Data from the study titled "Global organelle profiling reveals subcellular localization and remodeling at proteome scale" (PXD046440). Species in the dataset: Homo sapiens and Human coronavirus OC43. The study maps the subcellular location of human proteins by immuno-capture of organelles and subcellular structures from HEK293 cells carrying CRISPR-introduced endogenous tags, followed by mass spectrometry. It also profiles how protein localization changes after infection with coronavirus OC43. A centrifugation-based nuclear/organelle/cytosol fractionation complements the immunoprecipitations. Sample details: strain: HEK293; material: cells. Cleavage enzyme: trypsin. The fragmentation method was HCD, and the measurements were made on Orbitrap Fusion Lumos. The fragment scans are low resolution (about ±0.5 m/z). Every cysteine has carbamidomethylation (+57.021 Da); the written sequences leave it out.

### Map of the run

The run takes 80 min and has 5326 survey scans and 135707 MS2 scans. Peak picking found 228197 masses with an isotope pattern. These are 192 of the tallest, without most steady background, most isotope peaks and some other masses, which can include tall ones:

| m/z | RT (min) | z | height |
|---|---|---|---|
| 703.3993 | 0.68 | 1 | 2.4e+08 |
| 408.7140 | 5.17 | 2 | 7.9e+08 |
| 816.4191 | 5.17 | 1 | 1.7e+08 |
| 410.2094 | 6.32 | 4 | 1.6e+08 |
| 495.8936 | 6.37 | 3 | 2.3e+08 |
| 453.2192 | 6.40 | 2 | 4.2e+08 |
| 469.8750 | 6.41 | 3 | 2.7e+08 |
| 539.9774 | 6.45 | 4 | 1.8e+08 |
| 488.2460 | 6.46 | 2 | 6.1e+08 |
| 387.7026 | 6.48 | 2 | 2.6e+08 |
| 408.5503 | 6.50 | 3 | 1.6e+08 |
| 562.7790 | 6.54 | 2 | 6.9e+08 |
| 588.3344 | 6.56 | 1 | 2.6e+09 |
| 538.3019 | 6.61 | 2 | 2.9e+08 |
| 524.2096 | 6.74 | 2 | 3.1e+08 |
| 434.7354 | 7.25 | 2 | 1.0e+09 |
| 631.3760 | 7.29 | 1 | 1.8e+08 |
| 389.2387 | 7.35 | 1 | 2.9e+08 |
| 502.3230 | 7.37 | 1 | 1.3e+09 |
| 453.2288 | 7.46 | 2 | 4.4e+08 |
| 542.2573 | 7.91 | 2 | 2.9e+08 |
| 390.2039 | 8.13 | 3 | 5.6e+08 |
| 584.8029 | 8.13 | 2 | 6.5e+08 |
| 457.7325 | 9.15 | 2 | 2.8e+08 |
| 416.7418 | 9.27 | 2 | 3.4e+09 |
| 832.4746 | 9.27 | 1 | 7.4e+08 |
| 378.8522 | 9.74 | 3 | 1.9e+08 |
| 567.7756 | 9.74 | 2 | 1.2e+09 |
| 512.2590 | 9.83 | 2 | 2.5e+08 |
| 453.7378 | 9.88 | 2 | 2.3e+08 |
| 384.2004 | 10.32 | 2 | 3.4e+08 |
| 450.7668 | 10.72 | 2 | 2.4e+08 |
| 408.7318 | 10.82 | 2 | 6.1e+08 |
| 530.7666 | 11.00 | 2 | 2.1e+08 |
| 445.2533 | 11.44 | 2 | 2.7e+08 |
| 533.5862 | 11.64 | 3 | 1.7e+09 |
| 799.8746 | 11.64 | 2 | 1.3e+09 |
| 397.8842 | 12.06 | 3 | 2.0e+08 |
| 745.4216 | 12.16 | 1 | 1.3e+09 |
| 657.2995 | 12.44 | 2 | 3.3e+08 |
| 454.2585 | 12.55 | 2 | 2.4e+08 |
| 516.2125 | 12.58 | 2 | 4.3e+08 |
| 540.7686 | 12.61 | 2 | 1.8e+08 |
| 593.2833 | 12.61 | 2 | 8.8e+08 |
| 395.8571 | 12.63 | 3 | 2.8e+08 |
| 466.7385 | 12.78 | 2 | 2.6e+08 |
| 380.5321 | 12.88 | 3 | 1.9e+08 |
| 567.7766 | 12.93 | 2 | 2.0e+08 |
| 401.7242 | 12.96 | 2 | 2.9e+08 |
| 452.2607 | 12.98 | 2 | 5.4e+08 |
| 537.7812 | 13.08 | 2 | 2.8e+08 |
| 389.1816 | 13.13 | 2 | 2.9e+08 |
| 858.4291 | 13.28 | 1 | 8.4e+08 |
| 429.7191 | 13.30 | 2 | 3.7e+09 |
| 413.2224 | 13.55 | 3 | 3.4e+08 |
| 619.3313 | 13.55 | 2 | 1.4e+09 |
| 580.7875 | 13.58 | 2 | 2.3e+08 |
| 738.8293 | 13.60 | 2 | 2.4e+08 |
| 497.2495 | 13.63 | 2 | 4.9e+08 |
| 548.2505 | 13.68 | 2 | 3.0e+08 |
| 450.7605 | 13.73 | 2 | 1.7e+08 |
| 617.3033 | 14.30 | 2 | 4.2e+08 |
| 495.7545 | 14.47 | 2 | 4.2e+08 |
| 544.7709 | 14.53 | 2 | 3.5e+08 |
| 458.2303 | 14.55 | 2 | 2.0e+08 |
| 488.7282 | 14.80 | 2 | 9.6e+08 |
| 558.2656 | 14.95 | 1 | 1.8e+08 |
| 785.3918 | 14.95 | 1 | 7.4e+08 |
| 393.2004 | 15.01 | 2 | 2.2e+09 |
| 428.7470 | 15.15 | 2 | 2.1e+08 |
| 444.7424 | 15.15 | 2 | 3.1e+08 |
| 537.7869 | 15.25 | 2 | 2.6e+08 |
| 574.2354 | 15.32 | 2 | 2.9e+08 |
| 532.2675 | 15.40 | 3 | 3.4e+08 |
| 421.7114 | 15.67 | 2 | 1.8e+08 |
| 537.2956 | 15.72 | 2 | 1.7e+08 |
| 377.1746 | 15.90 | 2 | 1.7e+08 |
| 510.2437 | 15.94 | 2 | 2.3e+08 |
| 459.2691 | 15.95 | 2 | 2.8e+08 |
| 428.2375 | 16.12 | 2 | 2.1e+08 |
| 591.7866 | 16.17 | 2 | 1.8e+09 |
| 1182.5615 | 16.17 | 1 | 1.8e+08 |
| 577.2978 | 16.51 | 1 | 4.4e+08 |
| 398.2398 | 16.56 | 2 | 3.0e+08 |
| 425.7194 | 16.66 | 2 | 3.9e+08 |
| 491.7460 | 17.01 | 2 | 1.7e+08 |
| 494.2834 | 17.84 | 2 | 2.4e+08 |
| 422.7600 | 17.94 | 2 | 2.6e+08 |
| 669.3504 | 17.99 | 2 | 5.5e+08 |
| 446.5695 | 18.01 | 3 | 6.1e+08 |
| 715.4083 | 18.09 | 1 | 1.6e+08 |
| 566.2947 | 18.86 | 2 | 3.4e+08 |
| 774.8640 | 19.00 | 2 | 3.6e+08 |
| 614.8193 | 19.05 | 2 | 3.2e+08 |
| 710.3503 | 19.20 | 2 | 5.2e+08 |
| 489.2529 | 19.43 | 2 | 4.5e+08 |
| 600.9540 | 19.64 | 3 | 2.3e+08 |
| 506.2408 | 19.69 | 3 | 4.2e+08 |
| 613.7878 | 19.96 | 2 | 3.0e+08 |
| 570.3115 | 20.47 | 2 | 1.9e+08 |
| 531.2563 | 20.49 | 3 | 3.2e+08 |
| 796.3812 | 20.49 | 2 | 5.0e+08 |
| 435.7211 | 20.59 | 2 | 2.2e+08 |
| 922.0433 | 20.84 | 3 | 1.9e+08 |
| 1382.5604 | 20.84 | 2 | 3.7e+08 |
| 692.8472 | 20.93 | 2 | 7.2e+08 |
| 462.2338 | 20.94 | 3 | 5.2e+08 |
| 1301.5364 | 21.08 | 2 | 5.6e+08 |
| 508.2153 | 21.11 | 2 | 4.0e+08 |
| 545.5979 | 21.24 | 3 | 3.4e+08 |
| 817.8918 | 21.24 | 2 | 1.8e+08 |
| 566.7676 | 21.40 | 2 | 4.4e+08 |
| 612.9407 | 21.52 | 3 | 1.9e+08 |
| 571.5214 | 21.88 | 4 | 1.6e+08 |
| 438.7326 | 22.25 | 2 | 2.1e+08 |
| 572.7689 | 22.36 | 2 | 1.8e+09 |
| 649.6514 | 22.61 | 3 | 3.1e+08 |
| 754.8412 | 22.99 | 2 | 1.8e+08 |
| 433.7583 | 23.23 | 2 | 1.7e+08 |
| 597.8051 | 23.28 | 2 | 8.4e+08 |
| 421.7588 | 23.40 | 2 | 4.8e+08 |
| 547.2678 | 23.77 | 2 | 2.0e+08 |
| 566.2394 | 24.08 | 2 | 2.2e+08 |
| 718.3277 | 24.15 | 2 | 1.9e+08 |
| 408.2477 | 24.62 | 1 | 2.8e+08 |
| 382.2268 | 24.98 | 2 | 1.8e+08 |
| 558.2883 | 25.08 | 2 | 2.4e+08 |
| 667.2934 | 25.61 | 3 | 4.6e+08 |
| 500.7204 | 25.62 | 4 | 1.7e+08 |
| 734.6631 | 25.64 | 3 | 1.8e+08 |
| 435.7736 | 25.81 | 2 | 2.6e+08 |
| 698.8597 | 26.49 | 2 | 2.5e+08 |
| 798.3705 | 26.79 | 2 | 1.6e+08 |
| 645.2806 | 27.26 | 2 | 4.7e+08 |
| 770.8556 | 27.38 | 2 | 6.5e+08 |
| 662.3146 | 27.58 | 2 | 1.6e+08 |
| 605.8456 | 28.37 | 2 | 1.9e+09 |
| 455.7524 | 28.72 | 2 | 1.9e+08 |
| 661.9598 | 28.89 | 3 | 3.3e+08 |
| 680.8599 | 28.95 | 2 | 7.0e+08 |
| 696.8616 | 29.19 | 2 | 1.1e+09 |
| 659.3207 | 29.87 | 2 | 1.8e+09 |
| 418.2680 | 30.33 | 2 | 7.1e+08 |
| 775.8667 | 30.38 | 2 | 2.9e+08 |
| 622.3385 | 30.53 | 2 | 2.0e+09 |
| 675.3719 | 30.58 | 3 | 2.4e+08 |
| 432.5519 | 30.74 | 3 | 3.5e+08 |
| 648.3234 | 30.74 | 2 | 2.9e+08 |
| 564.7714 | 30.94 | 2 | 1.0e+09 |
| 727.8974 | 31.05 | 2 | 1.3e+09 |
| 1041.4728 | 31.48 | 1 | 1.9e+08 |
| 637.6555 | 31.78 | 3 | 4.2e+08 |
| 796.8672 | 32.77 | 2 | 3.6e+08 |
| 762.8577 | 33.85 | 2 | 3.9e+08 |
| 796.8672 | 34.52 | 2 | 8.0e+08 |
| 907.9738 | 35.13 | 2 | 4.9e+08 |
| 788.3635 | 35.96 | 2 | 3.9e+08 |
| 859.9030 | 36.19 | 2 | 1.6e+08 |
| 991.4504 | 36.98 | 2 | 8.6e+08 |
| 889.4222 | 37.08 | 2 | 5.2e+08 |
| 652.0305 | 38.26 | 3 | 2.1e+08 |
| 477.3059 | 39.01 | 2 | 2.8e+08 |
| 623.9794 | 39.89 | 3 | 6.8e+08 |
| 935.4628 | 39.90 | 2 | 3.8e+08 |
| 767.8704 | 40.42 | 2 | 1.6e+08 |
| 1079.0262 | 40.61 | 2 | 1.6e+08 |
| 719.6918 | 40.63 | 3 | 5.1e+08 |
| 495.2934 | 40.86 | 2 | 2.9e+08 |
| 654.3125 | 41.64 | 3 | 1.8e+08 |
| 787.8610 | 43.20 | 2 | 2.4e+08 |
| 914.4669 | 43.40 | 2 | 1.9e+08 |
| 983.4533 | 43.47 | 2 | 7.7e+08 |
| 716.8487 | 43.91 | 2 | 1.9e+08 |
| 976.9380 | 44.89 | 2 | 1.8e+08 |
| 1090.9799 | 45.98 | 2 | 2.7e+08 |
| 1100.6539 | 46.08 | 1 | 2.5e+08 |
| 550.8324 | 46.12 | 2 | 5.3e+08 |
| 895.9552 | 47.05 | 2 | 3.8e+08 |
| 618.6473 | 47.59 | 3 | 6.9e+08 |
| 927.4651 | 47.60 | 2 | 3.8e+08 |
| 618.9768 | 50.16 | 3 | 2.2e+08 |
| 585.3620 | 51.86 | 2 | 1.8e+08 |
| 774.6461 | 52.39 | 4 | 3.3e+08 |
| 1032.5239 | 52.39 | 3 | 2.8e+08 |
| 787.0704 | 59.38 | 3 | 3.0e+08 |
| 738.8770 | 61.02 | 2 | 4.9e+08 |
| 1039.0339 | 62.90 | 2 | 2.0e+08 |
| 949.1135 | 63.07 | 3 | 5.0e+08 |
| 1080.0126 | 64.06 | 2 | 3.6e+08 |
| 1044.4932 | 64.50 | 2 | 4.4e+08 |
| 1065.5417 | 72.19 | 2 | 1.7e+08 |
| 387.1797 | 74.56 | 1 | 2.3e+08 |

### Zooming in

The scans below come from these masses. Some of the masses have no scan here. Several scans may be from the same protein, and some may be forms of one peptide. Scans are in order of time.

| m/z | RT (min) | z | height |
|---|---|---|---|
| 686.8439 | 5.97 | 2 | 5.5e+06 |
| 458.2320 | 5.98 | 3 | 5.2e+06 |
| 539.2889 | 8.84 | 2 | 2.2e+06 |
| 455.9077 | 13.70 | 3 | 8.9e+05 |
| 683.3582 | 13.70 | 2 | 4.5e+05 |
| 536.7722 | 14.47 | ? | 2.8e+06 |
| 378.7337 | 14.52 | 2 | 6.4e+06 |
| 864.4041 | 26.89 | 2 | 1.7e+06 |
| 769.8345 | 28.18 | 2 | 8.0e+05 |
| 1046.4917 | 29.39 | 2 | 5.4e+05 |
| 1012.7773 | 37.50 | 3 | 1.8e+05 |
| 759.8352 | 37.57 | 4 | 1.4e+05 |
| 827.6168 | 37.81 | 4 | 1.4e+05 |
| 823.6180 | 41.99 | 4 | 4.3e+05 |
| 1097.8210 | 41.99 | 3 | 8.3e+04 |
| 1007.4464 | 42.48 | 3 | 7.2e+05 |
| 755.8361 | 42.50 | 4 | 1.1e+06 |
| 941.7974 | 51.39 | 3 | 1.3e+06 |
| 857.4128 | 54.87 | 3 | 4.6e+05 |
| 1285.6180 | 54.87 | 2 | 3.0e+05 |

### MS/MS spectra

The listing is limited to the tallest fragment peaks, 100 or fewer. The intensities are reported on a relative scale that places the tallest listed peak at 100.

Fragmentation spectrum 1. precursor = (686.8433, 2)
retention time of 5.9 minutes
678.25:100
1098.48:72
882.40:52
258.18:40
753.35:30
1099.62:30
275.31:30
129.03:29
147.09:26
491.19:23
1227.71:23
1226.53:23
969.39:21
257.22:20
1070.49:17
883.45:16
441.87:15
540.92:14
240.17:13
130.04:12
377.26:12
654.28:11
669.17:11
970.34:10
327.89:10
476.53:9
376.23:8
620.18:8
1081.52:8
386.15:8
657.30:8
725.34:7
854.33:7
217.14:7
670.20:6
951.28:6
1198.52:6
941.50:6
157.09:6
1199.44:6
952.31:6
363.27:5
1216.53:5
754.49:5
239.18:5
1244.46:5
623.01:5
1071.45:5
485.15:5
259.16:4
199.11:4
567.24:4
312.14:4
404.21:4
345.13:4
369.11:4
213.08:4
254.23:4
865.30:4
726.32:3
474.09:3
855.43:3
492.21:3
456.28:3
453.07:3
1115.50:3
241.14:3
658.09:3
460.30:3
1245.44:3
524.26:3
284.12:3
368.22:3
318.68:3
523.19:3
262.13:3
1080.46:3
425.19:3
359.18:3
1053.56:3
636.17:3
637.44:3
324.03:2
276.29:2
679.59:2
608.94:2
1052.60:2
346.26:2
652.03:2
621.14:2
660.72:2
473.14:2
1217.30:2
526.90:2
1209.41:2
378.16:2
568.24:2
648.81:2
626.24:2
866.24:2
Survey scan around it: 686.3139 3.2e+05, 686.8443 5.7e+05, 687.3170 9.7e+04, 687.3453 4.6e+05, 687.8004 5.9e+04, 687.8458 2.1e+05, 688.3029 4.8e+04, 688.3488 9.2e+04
Peptide candidates:
  RPQANSVESEQK	secure, 99%
From: Serine/threonine-protein kinase MARK1 (MARK1, Q9P0L2)
Labelled peaks:
147.09	y1
275.31	y2
404.21	y3
491.19	y4
620.18	y5
1216.53	y11
254.23	b2
567.24	b5
654.28	b6
327.89	b6^2
753.35	b7
377.26	b7^2
882.40	b8
441.87	b8^2
969.39	b9
1098.48	b10
1226.53	b11
257.22	y2-18
258.18	y2-17
386.15	y3-18
865.30	b8-17
1080.46	b10-18
1081.52	b10-17
1209.41	b11-17
425.19	a4
725.34	a7
1070.49	a10
129.03	a1 or y1-18
678.25	precursor-18^2
492.21	y4 isotope
568.24	b5 isotope
621.14	y5 isotope
754.49	b7 isotope
866.24	b8-17 isotope
883.45	b8 isotope
970.34	b9 isotope
1099.62	b10 isotope

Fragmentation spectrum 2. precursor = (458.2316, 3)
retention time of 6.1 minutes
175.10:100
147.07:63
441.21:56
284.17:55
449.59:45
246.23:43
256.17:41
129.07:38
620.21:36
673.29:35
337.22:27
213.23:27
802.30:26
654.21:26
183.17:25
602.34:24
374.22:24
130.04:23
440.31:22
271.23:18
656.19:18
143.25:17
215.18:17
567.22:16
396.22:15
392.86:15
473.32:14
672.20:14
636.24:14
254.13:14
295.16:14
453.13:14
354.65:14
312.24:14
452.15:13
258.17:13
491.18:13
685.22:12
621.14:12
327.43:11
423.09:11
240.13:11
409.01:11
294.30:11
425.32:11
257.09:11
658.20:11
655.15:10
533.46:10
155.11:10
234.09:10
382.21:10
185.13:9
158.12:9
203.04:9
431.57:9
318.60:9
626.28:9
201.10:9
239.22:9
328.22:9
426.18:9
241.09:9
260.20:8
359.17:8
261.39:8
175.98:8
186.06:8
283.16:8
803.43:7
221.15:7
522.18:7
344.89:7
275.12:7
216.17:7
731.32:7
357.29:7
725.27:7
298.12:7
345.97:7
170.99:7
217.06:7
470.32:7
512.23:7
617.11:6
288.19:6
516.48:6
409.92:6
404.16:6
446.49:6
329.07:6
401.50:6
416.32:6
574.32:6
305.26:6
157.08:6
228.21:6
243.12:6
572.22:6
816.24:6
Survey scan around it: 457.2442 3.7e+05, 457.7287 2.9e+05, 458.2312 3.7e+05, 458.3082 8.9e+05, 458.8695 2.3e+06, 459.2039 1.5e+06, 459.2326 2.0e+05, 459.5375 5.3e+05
The same neutral mass as scan 1, in a different charge state and at about the same time. Recurring here: scan 1's b2, b5, b6, y1, y2, y3, y4 and y5.
Peptide candidates:
  RPQANSVESEQK	secure, 99%
From: Serine/threonine-protein kinase MARK1 (MARK1, Q9P0L2)
Labelled peaks:
147.07	y1
275.12	y2
404.16	y3
491.18	y4
246.23	y4^2
620.21	y5
254.13	b2
382.21	b3
453.13	b4
567.22	b5
284.17	b5^2
654.21	b6
129.07	a1 or y1-18
621.14	y5 isotope
655.15	b6 isotope

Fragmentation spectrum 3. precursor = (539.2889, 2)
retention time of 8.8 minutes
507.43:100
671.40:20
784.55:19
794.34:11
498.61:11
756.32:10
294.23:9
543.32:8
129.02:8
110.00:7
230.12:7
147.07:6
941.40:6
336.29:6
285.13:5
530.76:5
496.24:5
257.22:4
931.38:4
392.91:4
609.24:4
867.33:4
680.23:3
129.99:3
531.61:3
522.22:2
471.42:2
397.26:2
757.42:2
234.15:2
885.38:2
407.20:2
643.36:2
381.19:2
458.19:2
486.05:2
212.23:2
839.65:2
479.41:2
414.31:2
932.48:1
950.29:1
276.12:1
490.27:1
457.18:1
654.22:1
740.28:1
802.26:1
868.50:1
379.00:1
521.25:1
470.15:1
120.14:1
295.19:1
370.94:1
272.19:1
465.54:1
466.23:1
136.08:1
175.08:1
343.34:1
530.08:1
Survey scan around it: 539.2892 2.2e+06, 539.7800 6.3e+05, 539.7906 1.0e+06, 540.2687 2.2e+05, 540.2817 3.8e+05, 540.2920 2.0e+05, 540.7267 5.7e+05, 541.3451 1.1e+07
Peptide candidates:
  RGSLEQIM[Oxidation]K	secure, 99%
From: Serine/threonine-protein kinase MARK1 (MARK1, Q9P0L2)
Labelled peaks:
147.07	y1
294.23	y2
543.32	b5
671.40	b6
784.55	b7
931.38	b8
397.26	b4-17
932.48	b8 isotope

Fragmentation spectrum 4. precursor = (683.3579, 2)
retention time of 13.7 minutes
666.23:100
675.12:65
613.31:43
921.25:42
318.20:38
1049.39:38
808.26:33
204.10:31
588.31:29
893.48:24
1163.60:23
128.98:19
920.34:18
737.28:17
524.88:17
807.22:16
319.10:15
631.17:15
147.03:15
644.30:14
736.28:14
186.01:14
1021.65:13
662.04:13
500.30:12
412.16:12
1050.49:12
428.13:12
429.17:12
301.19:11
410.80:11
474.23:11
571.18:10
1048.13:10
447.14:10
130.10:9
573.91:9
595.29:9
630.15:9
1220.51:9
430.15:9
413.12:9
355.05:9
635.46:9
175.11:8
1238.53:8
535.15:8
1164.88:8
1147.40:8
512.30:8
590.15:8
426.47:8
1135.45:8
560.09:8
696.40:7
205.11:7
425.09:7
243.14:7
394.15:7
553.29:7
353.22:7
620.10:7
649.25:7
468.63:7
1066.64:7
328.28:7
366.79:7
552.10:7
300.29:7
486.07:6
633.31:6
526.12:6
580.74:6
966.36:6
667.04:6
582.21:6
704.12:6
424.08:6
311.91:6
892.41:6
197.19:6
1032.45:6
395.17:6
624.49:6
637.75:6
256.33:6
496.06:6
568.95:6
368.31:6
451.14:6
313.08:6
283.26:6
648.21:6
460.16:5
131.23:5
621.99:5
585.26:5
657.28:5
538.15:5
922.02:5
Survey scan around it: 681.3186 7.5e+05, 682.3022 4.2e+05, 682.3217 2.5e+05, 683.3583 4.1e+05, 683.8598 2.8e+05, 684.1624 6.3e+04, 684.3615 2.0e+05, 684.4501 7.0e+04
Peptide candidates:
  TTDRYVALQNGK	secure, 99%
From: Serine/threonine-protein kinase MARK1 (MARK1, Q9P0L2)
Labelled peaks:
147.03	y1
204.10	y2
630.15	y6
1163.60	y10
474.23	b4
736.28	b6
807.22	b7
920.34	b8
128.98	y1-18
428.13	y4-18
429.17	y4-17
613.31	y6-17
620.10	b5-17
175.11	a2
186.01	y2-18 or b2-17
318.20	y3 or b3
524.88	y9^2 or b9^2
675.12	precursor-17^2

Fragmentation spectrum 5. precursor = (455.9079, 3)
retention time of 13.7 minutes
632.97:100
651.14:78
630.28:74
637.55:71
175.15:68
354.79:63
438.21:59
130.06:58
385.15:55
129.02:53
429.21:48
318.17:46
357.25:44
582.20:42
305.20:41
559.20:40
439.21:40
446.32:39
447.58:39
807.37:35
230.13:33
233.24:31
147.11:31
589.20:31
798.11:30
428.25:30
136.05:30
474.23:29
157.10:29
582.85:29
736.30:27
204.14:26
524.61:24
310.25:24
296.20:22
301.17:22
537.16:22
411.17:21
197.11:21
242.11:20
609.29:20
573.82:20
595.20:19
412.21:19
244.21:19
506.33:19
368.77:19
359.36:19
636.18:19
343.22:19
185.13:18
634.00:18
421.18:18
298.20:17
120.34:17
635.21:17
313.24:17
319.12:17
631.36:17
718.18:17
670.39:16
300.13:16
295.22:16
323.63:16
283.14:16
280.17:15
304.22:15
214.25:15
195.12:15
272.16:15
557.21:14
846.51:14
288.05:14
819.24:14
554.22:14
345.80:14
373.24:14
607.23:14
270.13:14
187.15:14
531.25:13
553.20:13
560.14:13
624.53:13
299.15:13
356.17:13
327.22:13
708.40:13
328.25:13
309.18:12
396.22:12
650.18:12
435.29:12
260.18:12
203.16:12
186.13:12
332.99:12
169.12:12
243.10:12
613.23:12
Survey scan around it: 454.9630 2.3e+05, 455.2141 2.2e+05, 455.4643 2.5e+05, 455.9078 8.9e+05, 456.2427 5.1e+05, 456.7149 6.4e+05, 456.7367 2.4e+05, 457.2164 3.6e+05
Same neutral mass as scan 4, at another charge and at about the same time. The peaks in common include scan 4's b4, b6, b7, y1, y2 and y6.
Peptide candidates:
  TTDRYVALQNGK	secure, 99%
From: Serine/threonine-protein kinase MARK1 (MARK1, Q9P0L2)
Labelled peaks:
147.11	y1
204.14	y2
446.32	y4
559.20	y5
630.28	y6
632.97	y11^2
203.16	b2
474.23	b4
736.30	b6
368.77	b6^2
807.37	b7
129.02	y1-18
428.25	y4-18
185.13	b2-18
175.15	a2
300.13	b3-18 or y3-18
318.17	y3 or b3
582.20	y10^2 or b10^2
136.05	imm. Y
560.14	y5 isotope
631.36	y6 isotope

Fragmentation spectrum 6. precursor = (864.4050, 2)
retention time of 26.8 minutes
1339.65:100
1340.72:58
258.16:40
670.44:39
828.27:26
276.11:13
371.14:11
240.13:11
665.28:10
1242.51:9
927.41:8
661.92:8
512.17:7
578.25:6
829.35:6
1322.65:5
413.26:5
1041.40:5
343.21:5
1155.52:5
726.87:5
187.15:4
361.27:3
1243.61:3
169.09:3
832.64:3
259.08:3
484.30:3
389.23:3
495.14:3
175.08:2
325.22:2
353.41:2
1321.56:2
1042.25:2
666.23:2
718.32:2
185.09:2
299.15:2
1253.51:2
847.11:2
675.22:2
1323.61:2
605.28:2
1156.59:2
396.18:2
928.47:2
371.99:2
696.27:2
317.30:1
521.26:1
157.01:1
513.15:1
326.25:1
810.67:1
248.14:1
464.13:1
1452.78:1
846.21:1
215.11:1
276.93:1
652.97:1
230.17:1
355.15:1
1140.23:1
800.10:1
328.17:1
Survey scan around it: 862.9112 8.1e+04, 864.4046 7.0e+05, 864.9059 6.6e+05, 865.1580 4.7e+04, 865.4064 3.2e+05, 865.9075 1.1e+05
Peptide candidates:
  SSTIPSNNVYSGGSMAR	secure, 99%
From: Serine/threonine-protein kinase MARK1 (MARK1, Q9P0L2)
Labelled peaks:
521.26	y5
578.25	y6
665.28	y7
828.27	y8
927.41	y9
1041.40	y10
1155.52	y11
1242.51	y12
1339.65	y13
670.44	y13^2
726.87	y14^2
276.11	b3
389.23	b4
512.17	y10-18^2
1321.56	y13-18
1322.65	y13-17
258.16	b3-18
371.14	b4-18
361.27	a4
371.99	b4-18 isotope
666.23	y7 isotope
829.35	y8 isotope
928.47	y9 isotope
1042.25	y10 isotope
1156.59	y11 isotope
1243.61	y12 isotope
1340.72	y13 isotope

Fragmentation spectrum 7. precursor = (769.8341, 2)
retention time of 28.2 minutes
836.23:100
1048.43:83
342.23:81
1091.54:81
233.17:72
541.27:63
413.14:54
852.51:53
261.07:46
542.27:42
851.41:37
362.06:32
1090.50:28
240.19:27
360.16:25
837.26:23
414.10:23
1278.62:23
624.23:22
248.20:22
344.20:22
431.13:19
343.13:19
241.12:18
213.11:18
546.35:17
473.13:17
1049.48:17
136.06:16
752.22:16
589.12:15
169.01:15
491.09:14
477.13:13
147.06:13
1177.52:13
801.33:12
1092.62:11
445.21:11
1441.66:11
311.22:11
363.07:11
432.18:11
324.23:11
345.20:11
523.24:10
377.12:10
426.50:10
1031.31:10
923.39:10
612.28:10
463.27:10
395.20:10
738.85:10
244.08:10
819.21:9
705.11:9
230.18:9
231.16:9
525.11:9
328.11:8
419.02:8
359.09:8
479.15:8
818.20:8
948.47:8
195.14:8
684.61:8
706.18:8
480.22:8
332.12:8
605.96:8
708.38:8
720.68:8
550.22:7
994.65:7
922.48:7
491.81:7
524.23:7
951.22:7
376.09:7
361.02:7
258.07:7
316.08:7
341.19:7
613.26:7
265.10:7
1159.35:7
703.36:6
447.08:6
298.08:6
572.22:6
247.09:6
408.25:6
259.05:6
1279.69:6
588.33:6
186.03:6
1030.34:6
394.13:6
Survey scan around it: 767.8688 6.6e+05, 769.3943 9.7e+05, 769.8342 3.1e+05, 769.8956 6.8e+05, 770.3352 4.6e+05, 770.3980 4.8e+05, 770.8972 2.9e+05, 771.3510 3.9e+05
Peptide candidates:
  PYTEPDPDFNDTK	secure, 99%
From: Serine/threonine-protein kinase MARK1 (MARK1, Q9P0L2)
Labelled peaks:
147.06	y1
248.20	y2
477.13	y4
624.23	y5
836.23	y7
951.22	y8
1048.43	y9
1177.52	y10
589.12	y10^2
1278.62	y11
1441.66	y12
261.07	b2
362.06	b3
491.09	b4
588.33	b5
703.36	b6
230.18	y2-18
1030.34	y9-18
1031.31	y9-17
344.20	b3-18
473.13	b4-18
233.17	a2
463.27	a4
136.06	imm. Y
837.26	y7 isotope
1049.48	y9 isotope
1279.69	y11 isotope

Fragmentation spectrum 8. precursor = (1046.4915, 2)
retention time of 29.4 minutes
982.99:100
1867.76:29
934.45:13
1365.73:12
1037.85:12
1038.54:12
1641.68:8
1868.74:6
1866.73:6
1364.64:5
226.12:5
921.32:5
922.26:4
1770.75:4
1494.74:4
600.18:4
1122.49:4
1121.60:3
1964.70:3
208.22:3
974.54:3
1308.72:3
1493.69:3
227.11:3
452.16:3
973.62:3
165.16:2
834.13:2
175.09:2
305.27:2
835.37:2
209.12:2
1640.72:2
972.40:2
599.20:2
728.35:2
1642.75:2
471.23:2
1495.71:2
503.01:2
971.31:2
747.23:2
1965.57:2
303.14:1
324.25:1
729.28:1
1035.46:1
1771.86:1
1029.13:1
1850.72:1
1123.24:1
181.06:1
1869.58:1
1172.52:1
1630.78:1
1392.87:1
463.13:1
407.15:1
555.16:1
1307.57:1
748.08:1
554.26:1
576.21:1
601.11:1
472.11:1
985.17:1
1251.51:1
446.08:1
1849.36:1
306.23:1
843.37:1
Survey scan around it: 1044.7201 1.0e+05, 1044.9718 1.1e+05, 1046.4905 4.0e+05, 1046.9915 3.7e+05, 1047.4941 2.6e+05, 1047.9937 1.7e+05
Peptide candidates:
  KPPEFEGGESLSSGNLCQR	secure, 99%
From: Serine/threonine-protein kinase MARK1 (MARK1, Q9P0L2)
Labelled peaks:
175.09	y1
834.13	y7
921.32	y8
1121.60	y10
1364.64	y13
1493.69	y14
1640.72	y15
1866.73	y17
226.12	b2
452.16	b4
973.62	y18-18^2
208.22	b2-18
305.27	b3-18

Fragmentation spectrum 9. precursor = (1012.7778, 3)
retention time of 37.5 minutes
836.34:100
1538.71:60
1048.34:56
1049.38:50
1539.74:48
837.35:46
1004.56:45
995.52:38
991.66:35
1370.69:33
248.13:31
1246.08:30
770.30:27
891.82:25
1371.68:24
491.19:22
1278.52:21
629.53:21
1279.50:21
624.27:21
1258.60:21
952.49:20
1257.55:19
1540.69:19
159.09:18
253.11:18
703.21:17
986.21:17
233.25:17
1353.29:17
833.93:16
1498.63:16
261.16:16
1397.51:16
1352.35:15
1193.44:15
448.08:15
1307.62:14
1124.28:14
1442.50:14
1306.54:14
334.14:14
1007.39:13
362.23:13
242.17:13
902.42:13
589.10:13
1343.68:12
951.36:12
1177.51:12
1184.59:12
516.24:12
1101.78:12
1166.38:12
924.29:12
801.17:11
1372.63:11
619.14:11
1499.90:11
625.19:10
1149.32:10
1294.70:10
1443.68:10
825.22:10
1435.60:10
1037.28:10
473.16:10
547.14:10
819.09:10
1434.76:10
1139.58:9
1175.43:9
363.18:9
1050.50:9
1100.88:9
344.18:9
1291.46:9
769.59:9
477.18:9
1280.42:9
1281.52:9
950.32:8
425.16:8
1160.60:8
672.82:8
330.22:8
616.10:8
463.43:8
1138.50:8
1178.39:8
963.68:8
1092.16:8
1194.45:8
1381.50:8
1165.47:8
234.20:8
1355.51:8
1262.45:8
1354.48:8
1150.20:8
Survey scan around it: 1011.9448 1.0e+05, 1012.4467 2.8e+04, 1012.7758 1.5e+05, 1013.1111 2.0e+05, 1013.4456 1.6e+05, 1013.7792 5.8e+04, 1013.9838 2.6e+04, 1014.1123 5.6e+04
Against scan 7, this peptide measures about 1497.66 Da heavier. The peaks in common include scan 7's y2, y4, y5, y7, y8, y9, y10 and y11.
Peptide candidates:
  WM[Oxidation]NVGHEEEELKPYTEPDPDFNDTK	secure, 99%
From: Serine/threonine-protein kinase MARK1 (MARK1, Q9P0L2)
Labelled peaks:
248.13	y2
363.18	y3
477.18	y4
624.27	y5
836.34	y7
951.36	y8
1048.34	y9
1177.51	y10
1278.52	y11
1538.71	y13
770.30	y13^2
833.93	y14^2
1352.35	y23^2
334.14	b2
448.08	b3
547.14	b4
1257.55	b10
1370.69	b11
1498.63	b12
1100.88	b18^2
159.09	imm. W
625.19	y5 isotope
837.35	y7 isotope
1178.39	y10 isotope
1279.50	y11 isotope
1371.68	b11 isotope
1539.74	y13 isotope

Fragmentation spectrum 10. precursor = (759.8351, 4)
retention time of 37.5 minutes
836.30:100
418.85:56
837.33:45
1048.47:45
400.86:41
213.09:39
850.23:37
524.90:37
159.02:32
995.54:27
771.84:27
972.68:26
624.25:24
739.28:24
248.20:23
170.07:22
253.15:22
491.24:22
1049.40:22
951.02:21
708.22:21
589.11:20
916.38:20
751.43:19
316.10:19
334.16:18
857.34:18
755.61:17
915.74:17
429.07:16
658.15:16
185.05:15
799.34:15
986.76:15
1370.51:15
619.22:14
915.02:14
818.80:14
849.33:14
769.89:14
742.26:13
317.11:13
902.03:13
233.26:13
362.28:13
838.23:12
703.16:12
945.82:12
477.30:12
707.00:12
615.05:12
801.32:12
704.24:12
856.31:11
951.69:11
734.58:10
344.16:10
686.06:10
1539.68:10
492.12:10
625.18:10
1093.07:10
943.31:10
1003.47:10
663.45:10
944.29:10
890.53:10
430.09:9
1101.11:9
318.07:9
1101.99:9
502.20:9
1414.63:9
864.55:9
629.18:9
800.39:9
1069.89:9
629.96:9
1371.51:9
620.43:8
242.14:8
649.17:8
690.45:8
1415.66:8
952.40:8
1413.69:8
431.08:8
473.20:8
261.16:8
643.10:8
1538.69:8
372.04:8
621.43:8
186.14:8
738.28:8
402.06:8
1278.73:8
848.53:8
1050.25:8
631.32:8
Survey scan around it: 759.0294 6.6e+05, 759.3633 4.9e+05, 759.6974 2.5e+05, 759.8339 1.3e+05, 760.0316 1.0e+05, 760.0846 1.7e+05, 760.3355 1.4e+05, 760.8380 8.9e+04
Same neutral mass as scan 9, at another charge and at about the same time. Recurring here: scan 9's b18^2, y2, y4, y5, y7, y9, y13 and y13^2.
Peptide candidates:
  WM[Oxidation]NVGHEEEELKPYTEPDPDFNDTK	secure, 98%
From: Serine/threonine-protein kinase MARK1 (MARK1, Q9P0L2)
Labelled peaks:
248.20	y2
477.30	y4
624.25	y5
739.28	y6
836.30	y7
418.85	y7^2
1048.47	y9
524.90	y9^2
1538.69	y13
769.89	y13^2
890.53	y15^2
902.03	y23^3
951.02	y24^3
334.16	b2
629.18	b10^2
1370.51	b11
1101.11	b18^2
316.10	b2-18
755.61	precursor-18^4
159.02	imm. W
625.18	y5 isotope
837.33	y7 isotope
1049.40	y9 isotope
1371.51	b11 isotope

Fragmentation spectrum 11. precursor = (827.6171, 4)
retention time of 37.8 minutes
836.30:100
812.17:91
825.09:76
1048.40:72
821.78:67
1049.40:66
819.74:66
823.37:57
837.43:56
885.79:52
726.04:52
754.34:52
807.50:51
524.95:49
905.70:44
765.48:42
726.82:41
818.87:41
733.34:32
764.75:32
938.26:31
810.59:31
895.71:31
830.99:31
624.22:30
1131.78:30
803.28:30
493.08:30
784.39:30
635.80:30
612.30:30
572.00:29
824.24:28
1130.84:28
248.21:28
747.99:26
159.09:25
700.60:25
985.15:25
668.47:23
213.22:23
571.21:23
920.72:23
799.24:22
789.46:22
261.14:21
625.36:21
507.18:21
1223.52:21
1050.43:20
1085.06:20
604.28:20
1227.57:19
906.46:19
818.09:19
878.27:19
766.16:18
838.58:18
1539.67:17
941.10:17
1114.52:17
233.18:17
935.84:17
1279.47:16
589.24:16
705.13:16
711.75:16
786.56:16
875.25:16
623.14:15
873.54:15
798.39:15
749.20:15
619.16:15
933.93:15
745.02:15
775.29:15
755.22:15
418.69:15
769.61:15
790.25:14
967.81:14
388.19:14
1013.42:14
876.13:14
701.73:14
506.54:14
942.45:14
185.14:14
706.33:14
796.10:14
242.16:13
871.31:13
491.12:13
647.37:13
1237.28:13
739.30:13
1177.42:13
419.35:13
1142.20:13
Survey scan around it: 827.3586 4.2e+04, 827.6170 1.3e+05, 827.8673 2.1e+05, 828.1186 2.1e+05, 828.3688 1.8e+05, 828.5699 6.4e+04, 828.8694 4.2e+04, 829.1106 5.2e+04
Compared with scan 9, the neutral mass is about 271.13 Da heavier. The peaks in common include scan 9's y2, y5, y7, y9 and y10.
Peptide candidates:
  DRWM[Oxidation]NVGHEEEELKPYTEPDPDFNDTK	secure, 99%
From: Serine/threonine-protein kinase MARK1 (MARK1, Q9P0L2)
Labelled peaks:
248.21	y2
624.22	y5
739.30	y6
836.30	y7
418.69	y7^2
1048.40	y9
524.95	y9^2
1177.42	y10
589.24	y10^2
766.16	y19^3
830.99	y21^3
875.25	b7
571.21	b9^2
635.80	b10^2
764.75	b12^2
821.78	b13^2
885.79	b14^2
933.93	b15^2
623.14	b15^3
1130.84	b18^2
754.34	b18^3
786.56	b19^3
1227.57	b20-18^2
823.37	precursor-18^4
159.09	imm. W
837.43	y7 isotope

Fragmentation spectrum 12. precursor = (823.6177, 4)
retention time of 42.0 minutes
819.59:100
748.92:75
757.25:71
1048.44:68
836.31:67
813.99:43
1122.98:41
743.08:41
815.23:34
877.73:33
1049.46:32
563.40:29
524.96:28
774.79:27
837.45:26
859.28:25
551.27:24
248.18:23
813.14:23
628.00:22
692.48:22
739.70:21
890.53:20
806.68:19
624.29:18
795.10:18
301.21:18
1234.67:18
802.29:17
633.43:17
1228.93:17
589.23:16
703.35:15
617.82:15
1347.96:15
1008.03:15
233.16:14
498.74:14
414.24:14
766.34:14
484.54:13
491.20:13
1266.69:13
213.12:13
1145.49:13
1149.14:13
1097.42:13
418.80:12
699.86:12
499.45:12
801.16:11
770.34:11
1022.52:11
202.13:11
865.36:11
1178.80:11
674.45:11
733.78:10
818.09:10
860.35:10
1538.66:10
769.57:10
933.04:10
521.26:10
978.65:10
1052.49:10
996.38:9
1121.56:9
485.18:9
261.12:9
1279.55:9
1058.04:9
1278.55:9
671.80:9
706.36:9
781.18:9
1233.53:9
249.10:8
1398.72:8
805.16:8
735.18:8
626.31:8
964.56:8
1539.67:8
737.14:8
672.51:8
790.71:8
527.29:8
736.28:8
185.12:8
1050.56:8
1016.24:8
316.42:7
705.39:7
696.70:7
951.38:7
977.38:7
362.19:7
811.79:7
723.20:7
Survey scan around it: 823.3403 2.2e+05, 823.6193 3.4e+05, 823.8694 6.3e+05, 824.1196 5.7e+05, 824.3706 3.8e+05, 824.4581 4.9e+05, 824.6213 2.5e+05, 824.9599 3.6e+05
Against scan 11, the neutral mass is about 16.00 Da lighter. Recurring here: scan 11's y2, y5, y7, y7^2, y9, y9^2 and y19^3. Moved by the same mass, divided by the ion's charge: scan 11's b7 to 859.28, b9^2 to 563.40, b10^2 to 628.00, b14^2 to 877.73, b18^2 to 1122.98.
Peptide candidates:
  DRWMNVGHEEEELKPYTEPDPDFNDTK	secure, 99%
From: Serine/threonine-protein kinase MARK1 (MARK1, Q9P0L2)
Labelled peaks:
248.18	y2
624.29	y5
836.31	y7
418.80	y7^2
951.38	y8
1048.44	y9
524.96	y9^2
1278.55	y11
1538.66	y13
770.34	y13^2
890.53	y15^2
723.20	y18^3
766.34	y19^3
811.79	y20^3
589.23	b4
703.35	b5
802.29	b6
859.28	b7
996.38	b8
498.74	b8^2
563.40	b9^2
628.00	b10^2
692.48	b11^2
757.25	b12^2
877.73	b14^2
1058.04	b17^2
1122.98	b18^2
748.92	b18^3
977.38	b24^3
837.45	y7 isotope
860.35	b7 isotope
1049.46	y9 isotope
1279.55	y11 isotope
1539.67	y13 isotope

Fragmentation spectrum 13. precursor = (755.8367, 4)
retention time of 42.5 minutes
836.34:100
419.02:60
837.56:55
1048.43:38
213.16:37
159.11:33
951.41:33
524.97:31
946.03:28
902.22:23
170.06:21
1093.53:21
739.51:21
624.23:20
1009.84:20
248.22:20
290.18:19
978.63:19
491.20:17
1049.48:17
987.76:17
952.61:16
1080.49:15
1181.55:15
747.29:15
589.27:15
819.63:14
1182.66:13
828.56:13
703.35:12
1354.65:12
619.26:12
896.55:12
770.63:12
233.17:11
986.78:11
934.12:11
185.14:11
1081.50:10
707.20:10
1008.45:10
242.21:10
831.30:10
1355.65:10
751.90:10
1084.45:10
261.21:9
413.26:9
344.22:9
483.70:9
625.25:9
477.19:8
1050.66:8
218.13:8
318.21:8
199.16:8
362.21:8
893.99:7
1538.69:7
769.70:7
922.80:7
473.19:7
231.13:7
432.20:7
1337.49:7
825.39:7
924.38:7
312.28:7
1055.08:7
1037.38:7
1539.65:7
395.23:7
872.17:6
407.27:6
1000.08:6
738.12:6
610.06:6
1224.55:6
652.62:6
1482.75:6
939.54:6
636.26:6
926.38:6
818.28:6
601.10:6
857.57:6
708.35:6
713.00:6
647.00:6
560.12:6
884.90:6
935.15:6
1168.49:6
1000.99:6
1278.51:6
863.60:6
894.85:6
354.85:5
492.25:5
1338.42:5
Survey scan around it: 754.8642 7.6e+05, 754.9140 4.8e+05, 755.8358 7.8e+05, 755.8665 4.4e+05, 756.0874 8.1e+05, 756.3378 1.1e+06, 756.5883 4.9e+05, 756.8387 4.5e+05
Relative to scan 10, this peptide measures about 15.99 Da lighter. Shared peaks include that scan's y2, y4, y5, y7, y7^2, y9, y9^2 and y13. Moved by the same mass: scan 10's b2 to 318.21, b11 to 1354.65.
Peptide candidates:
  WMNVGHEEEELKPYTEPDPDFNDTK	secure, 99%
From: Serine/threonine-protein kinase MARK1 (MARK1, Q9P0L2)
Labelled peaks:
248.22	y2
477.19	y4
624.23	y5
836.34	y7
419.02	y7^2
951.41	y8
1048.43	y9
524.97	y9^2
589.27	y10^2
1278.51	y11
1538.69	y13
318.21	b2
432.20	b3
1354.65	b11
1482.75	b12
986.78	b16^2
231.13	y2-17
818.28	y7-18
707.20	b6-18
1224.55	b10-17
1337.49	b11-17
290.18	a2
159.11	imm. W
625.25	y5 isotope
952.61	y8 isotope
1049.48	y9 isotope
1338.42	b11-17 isotope
1355.65	b11 isotope
1539.65	y13 isotope

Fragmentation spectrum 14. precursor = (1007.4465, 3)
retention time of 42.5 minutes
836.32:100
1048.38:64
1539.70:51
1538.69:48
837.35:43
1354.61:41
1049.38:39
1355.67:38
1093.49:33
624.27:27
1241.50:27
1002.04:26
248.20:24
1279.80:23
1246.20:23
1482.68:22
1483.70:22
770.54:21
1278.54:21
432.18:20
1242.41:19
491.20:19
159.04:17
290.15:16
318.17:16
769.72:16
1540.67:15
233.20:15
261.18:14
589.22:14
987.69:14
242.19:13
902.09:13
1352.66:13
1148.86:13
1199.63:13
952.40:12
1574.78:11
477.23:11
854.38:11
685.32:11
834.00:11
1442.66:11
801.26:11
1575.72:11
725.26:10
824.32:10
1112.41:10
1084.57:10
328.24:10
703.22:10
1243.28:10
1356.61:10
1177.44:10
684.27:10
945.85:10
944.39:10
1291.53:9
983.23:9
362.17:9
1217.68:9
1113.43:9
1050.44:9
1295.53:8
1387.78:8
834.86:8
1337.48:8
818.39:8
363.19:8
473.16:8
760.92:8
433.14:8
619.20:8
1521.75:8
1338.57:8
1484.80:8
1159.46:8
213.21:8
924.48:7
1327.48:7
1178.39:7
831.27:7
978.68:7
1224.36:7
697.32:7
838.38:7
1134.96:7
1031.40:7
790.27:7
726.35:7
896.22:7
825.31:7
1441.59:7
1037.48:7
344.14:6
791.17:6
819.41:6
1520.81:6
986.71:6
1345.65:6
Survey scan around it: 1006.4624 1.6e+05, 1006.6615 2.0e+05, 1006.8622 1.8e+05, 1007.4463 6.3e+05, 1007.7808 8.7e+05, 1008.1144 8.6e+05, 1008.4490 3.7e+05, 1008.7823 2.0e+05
Same neutral mass as scan 13, at another charge and at about the same time. Shared peaks include that scan's y2, y4, y5, y7, y9, y10^2, y11 and y13.
Peptide candidates:
  WMNVGHEEEELKPYTEPDPDFNDTK	secure, 99%
From: Serine/threonine-protein kinase MARK1 (MARK1, Q9P0L2)
Labelled peaks:
248.20	y2
477.23	y4
624.27	y5
836.32	y7
1048.38	y9
1177.44	y10
589.22	y10^2
1278.54	y11
1441.59	y12
1538.69	y13
769.72	y13^2
834.00	y14^2
1148.86	y19^2
1295.53	y22^2
902.09	y23^3
318.17	b2
432.18	b3
725.26	b6
854.38	b7
1112.41	b9
1241.50	b10
1354.61	b11
1482.68	b12
790.27	b13^2
818.39	y7-18
1031.40	y9-17
1159.46	y10-18
1521.75	y13-17
290.15	a2
697.32	a6
159.04	imm. W
433.14	b3 isotope
837.35	y7 isotope
1049.38	y9 isotope
1113.43	b9 isotope
1178.39	y10 isotope
1242.41	b10 isotope
1355.67	b11 isotope
1483.70	b12 isotope
1539.70	y13 isotope

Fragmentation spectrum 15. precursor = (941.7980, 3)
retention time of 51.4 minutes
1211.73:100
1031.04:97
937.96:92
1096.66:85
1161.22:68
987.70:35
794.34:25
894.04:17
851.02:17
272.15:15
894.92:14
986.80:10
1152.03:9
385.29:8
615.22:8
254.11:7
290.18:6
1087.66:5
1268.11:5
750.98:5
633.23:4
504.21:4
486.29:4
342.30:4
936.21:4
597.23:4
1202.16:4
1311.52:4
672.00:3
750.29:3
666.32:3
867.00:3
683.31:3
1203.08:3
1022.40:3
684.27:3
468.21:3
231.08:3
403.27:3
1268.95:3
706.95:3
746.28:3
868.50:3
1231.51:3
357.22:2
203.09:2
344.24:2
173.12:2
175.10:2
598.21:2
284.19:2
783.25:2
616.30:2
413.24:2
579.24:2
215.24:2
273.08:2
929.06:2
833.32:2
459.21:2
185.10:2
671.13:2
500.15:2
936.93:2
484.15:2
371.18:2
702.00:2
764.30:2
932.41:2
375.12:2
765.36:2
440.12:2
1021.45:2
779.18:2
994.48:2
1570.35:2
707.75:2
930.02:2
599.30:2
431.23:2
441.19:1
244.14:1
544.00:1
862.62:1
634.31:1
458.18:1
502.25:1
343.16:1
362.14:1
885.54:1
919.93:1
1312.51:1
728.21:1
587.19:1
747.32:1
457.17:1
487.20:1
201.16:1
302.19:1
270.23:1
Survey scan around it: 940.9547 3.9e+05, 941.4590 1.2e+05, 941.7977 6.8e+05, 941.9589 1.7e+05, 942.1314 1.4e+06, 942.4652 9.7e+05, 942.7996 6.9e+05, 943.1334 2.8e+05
Peptide candidates:
  DSSLTEMSVSSISSAGSSVASAVPSARPR	secure, 99%
From: Serine/threonine-protein kinase MARK1 (MARK1, Q9P0L2)
Labelled peaks:
175.10	y1
272.15	y2
683.31	y6
342.30	y6^2
706.95	y15^2
750.29	y16^2
794.34	y17^2
894.04	y19^2
937.96	y20^2
986.80	y21^2
1031.04	y22^2
203.09	b2
290.18	b3
403.27	b4
504.21	b5
633.23	b6
254.11	y2-18
666.32	y6-17
1202.16	y25-18^2
385.29	b4-18
486.29	b5-18
615.22	b6-18
746.28	b7-18
1152.03	y24-17^2 or y24-18^2
487.20	b5-18 isotope
616.30	b6-18 isotope
634.31	b6 isotope
747.32	b7-18 isotope

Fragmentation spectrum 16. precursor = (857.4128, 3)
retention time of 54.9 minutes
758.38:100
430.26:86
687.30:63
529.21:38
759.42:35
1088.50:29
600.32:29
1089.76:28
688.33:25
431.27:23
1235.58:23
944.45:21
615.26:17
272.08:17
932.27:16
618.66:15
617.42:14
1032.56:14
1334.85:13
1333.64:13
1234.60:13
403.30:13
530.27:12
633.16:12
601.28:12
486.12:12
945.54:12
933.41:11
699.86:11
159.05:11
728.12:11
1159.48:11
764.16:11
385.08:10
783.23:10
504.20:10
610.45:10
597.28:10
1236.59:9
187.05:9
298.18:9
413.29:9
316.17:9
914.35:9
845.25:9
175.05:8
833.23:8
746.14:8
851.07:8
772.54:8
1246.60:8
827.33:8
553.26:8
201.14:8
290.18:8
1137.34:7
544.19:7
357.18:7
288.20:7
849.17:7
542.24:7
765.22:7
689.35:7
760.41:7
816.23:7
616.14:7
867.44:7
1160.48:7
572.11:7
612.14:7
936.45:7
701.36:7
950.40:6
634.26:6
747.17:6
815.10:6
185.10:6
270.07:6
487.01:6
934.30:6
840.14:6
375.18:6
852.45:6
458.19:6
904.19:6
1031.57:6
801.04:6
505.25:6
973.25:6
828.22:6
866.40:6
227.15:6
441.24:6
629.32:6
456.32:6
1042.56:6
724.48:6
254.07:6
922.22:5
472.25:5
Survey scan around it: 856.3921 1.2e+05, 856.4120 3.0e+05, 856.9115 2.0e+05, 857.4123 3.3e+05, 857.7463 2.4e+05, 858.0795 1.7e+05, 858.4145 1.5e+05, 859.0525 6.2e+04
Relative to scan 15, this peptide measures about 253.16 Da lighter. Recurring here: that scan's b3, b5, b6 and y1. Moved by the same mass: that scan's y6 to 430.26 (y4 here).
Peptide candidates:
  DSSLTEMSVSSISSAGSSVASAVPSAR	secure, 99%
From: Serine/threonine-protein kinase MARK1 (MARK1, Q9P0L2)
Labelled peaks:
175.05	y1
430.26	y4
529.21	y5
600.32	y6
687.30	y7
758.38	y8
944.45	y10
1031.57	y11
1088.50	y12
1159.48	y13
1246.60	y14
1333.64	y15
290.18	b3
504.20	b5
633.16	b6
764.16	b7
950.40	b9
316.17	y3-17
185.10	b2-18
272.08	b3-18
385.08	b4-18
486.12	b5-18
833.23	b8-18
932.27	b9-18
375.18	a4
431.27	y4 isotope
530.27	y5 isotope
601.28	y6 isotope
634.26	b6 isotope
688.33	y7 isotope
759.42	y8 isotope
933.41	b9-18 isotope
945.54	y10 isotope
1160.48	y13 isotope

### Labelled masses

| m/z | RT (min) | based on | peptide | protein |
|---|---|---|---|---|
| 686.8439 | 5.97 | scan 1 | RPQANSVESEQK | MARK1 |
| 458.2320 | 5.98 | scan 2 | RPQANSVESEQK | MARK1 |
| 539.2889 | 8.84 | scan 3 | RGSLEQIM[Oxidation]K | MARK1 |
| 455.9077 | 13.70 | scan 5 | TTDRYVALQNGK | MARK1 |
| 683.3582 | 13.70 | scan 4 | TTDRYVALQNGK | MARK1 |
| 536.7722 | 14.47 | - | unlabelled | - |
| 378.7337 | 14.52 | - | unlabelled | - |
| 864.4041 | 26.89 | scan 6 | SSTIPSNNVYSGGSMAR | MARK1 |
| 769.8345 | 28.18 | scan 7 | PYTEPDPDFNDTK | MARK1 |
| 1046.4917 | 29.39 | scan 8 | KPPEFEGGESLSSGNLCQR | MARK1 |
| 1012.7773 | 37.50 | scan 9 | WM[Oxidation]NVGHEEEELKPYTEPDPDFNDTK | MARK1 |
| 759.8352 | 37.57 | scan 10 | WM[Oxidation]NVGHEEEELKPYTEPDPDFNDTK | MARK1 |
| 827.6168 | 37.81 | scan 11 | DRWM[Oxidation]NVGHEEEELKPYTEPDPDFNDTK | MARK1 |
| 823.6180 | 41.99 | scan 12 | DRWMNVGHEEEELKPYTEPDPDFNDTK | MARK1 |
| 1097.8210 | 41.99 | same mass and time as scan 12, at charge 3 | DRWMNVGHEEEELKPYTEPDPDFNDTK | MARK1 |
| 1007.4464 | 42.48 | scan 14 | WMNVGHEEEELKPYTEPDPDFNDTK | MARK1 |
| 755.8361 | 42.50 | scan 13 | WMNVGHEEEELKPYTEPDPDFNDTK | MARK1 |
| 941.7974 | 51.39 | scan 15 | DSSLTEMSVSSISSAGSSVASAVPSARPR | MARK1 |
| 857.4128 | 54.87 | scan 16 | DSSLTEMSVSSISSAGSSVASAVPSAR | MARK1 |
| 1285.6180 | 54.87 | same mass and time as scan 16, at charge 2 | DSSLTEMSVSSISSAGSSVASAVPSAR | MARK1 |

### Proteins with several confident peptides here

- Scans 1, 2, 3, 4, 5, 6, 7, 8, 9, 10, 11, 12, 13, 14, 15 and 16: 10 peptides of Serine/threonine-protein kinase MARK1 (MARK1, Q9P0L2). These scans cover residues 299-334, 371-389, 439-450, 485-501 and 510-550 of its 795 residues.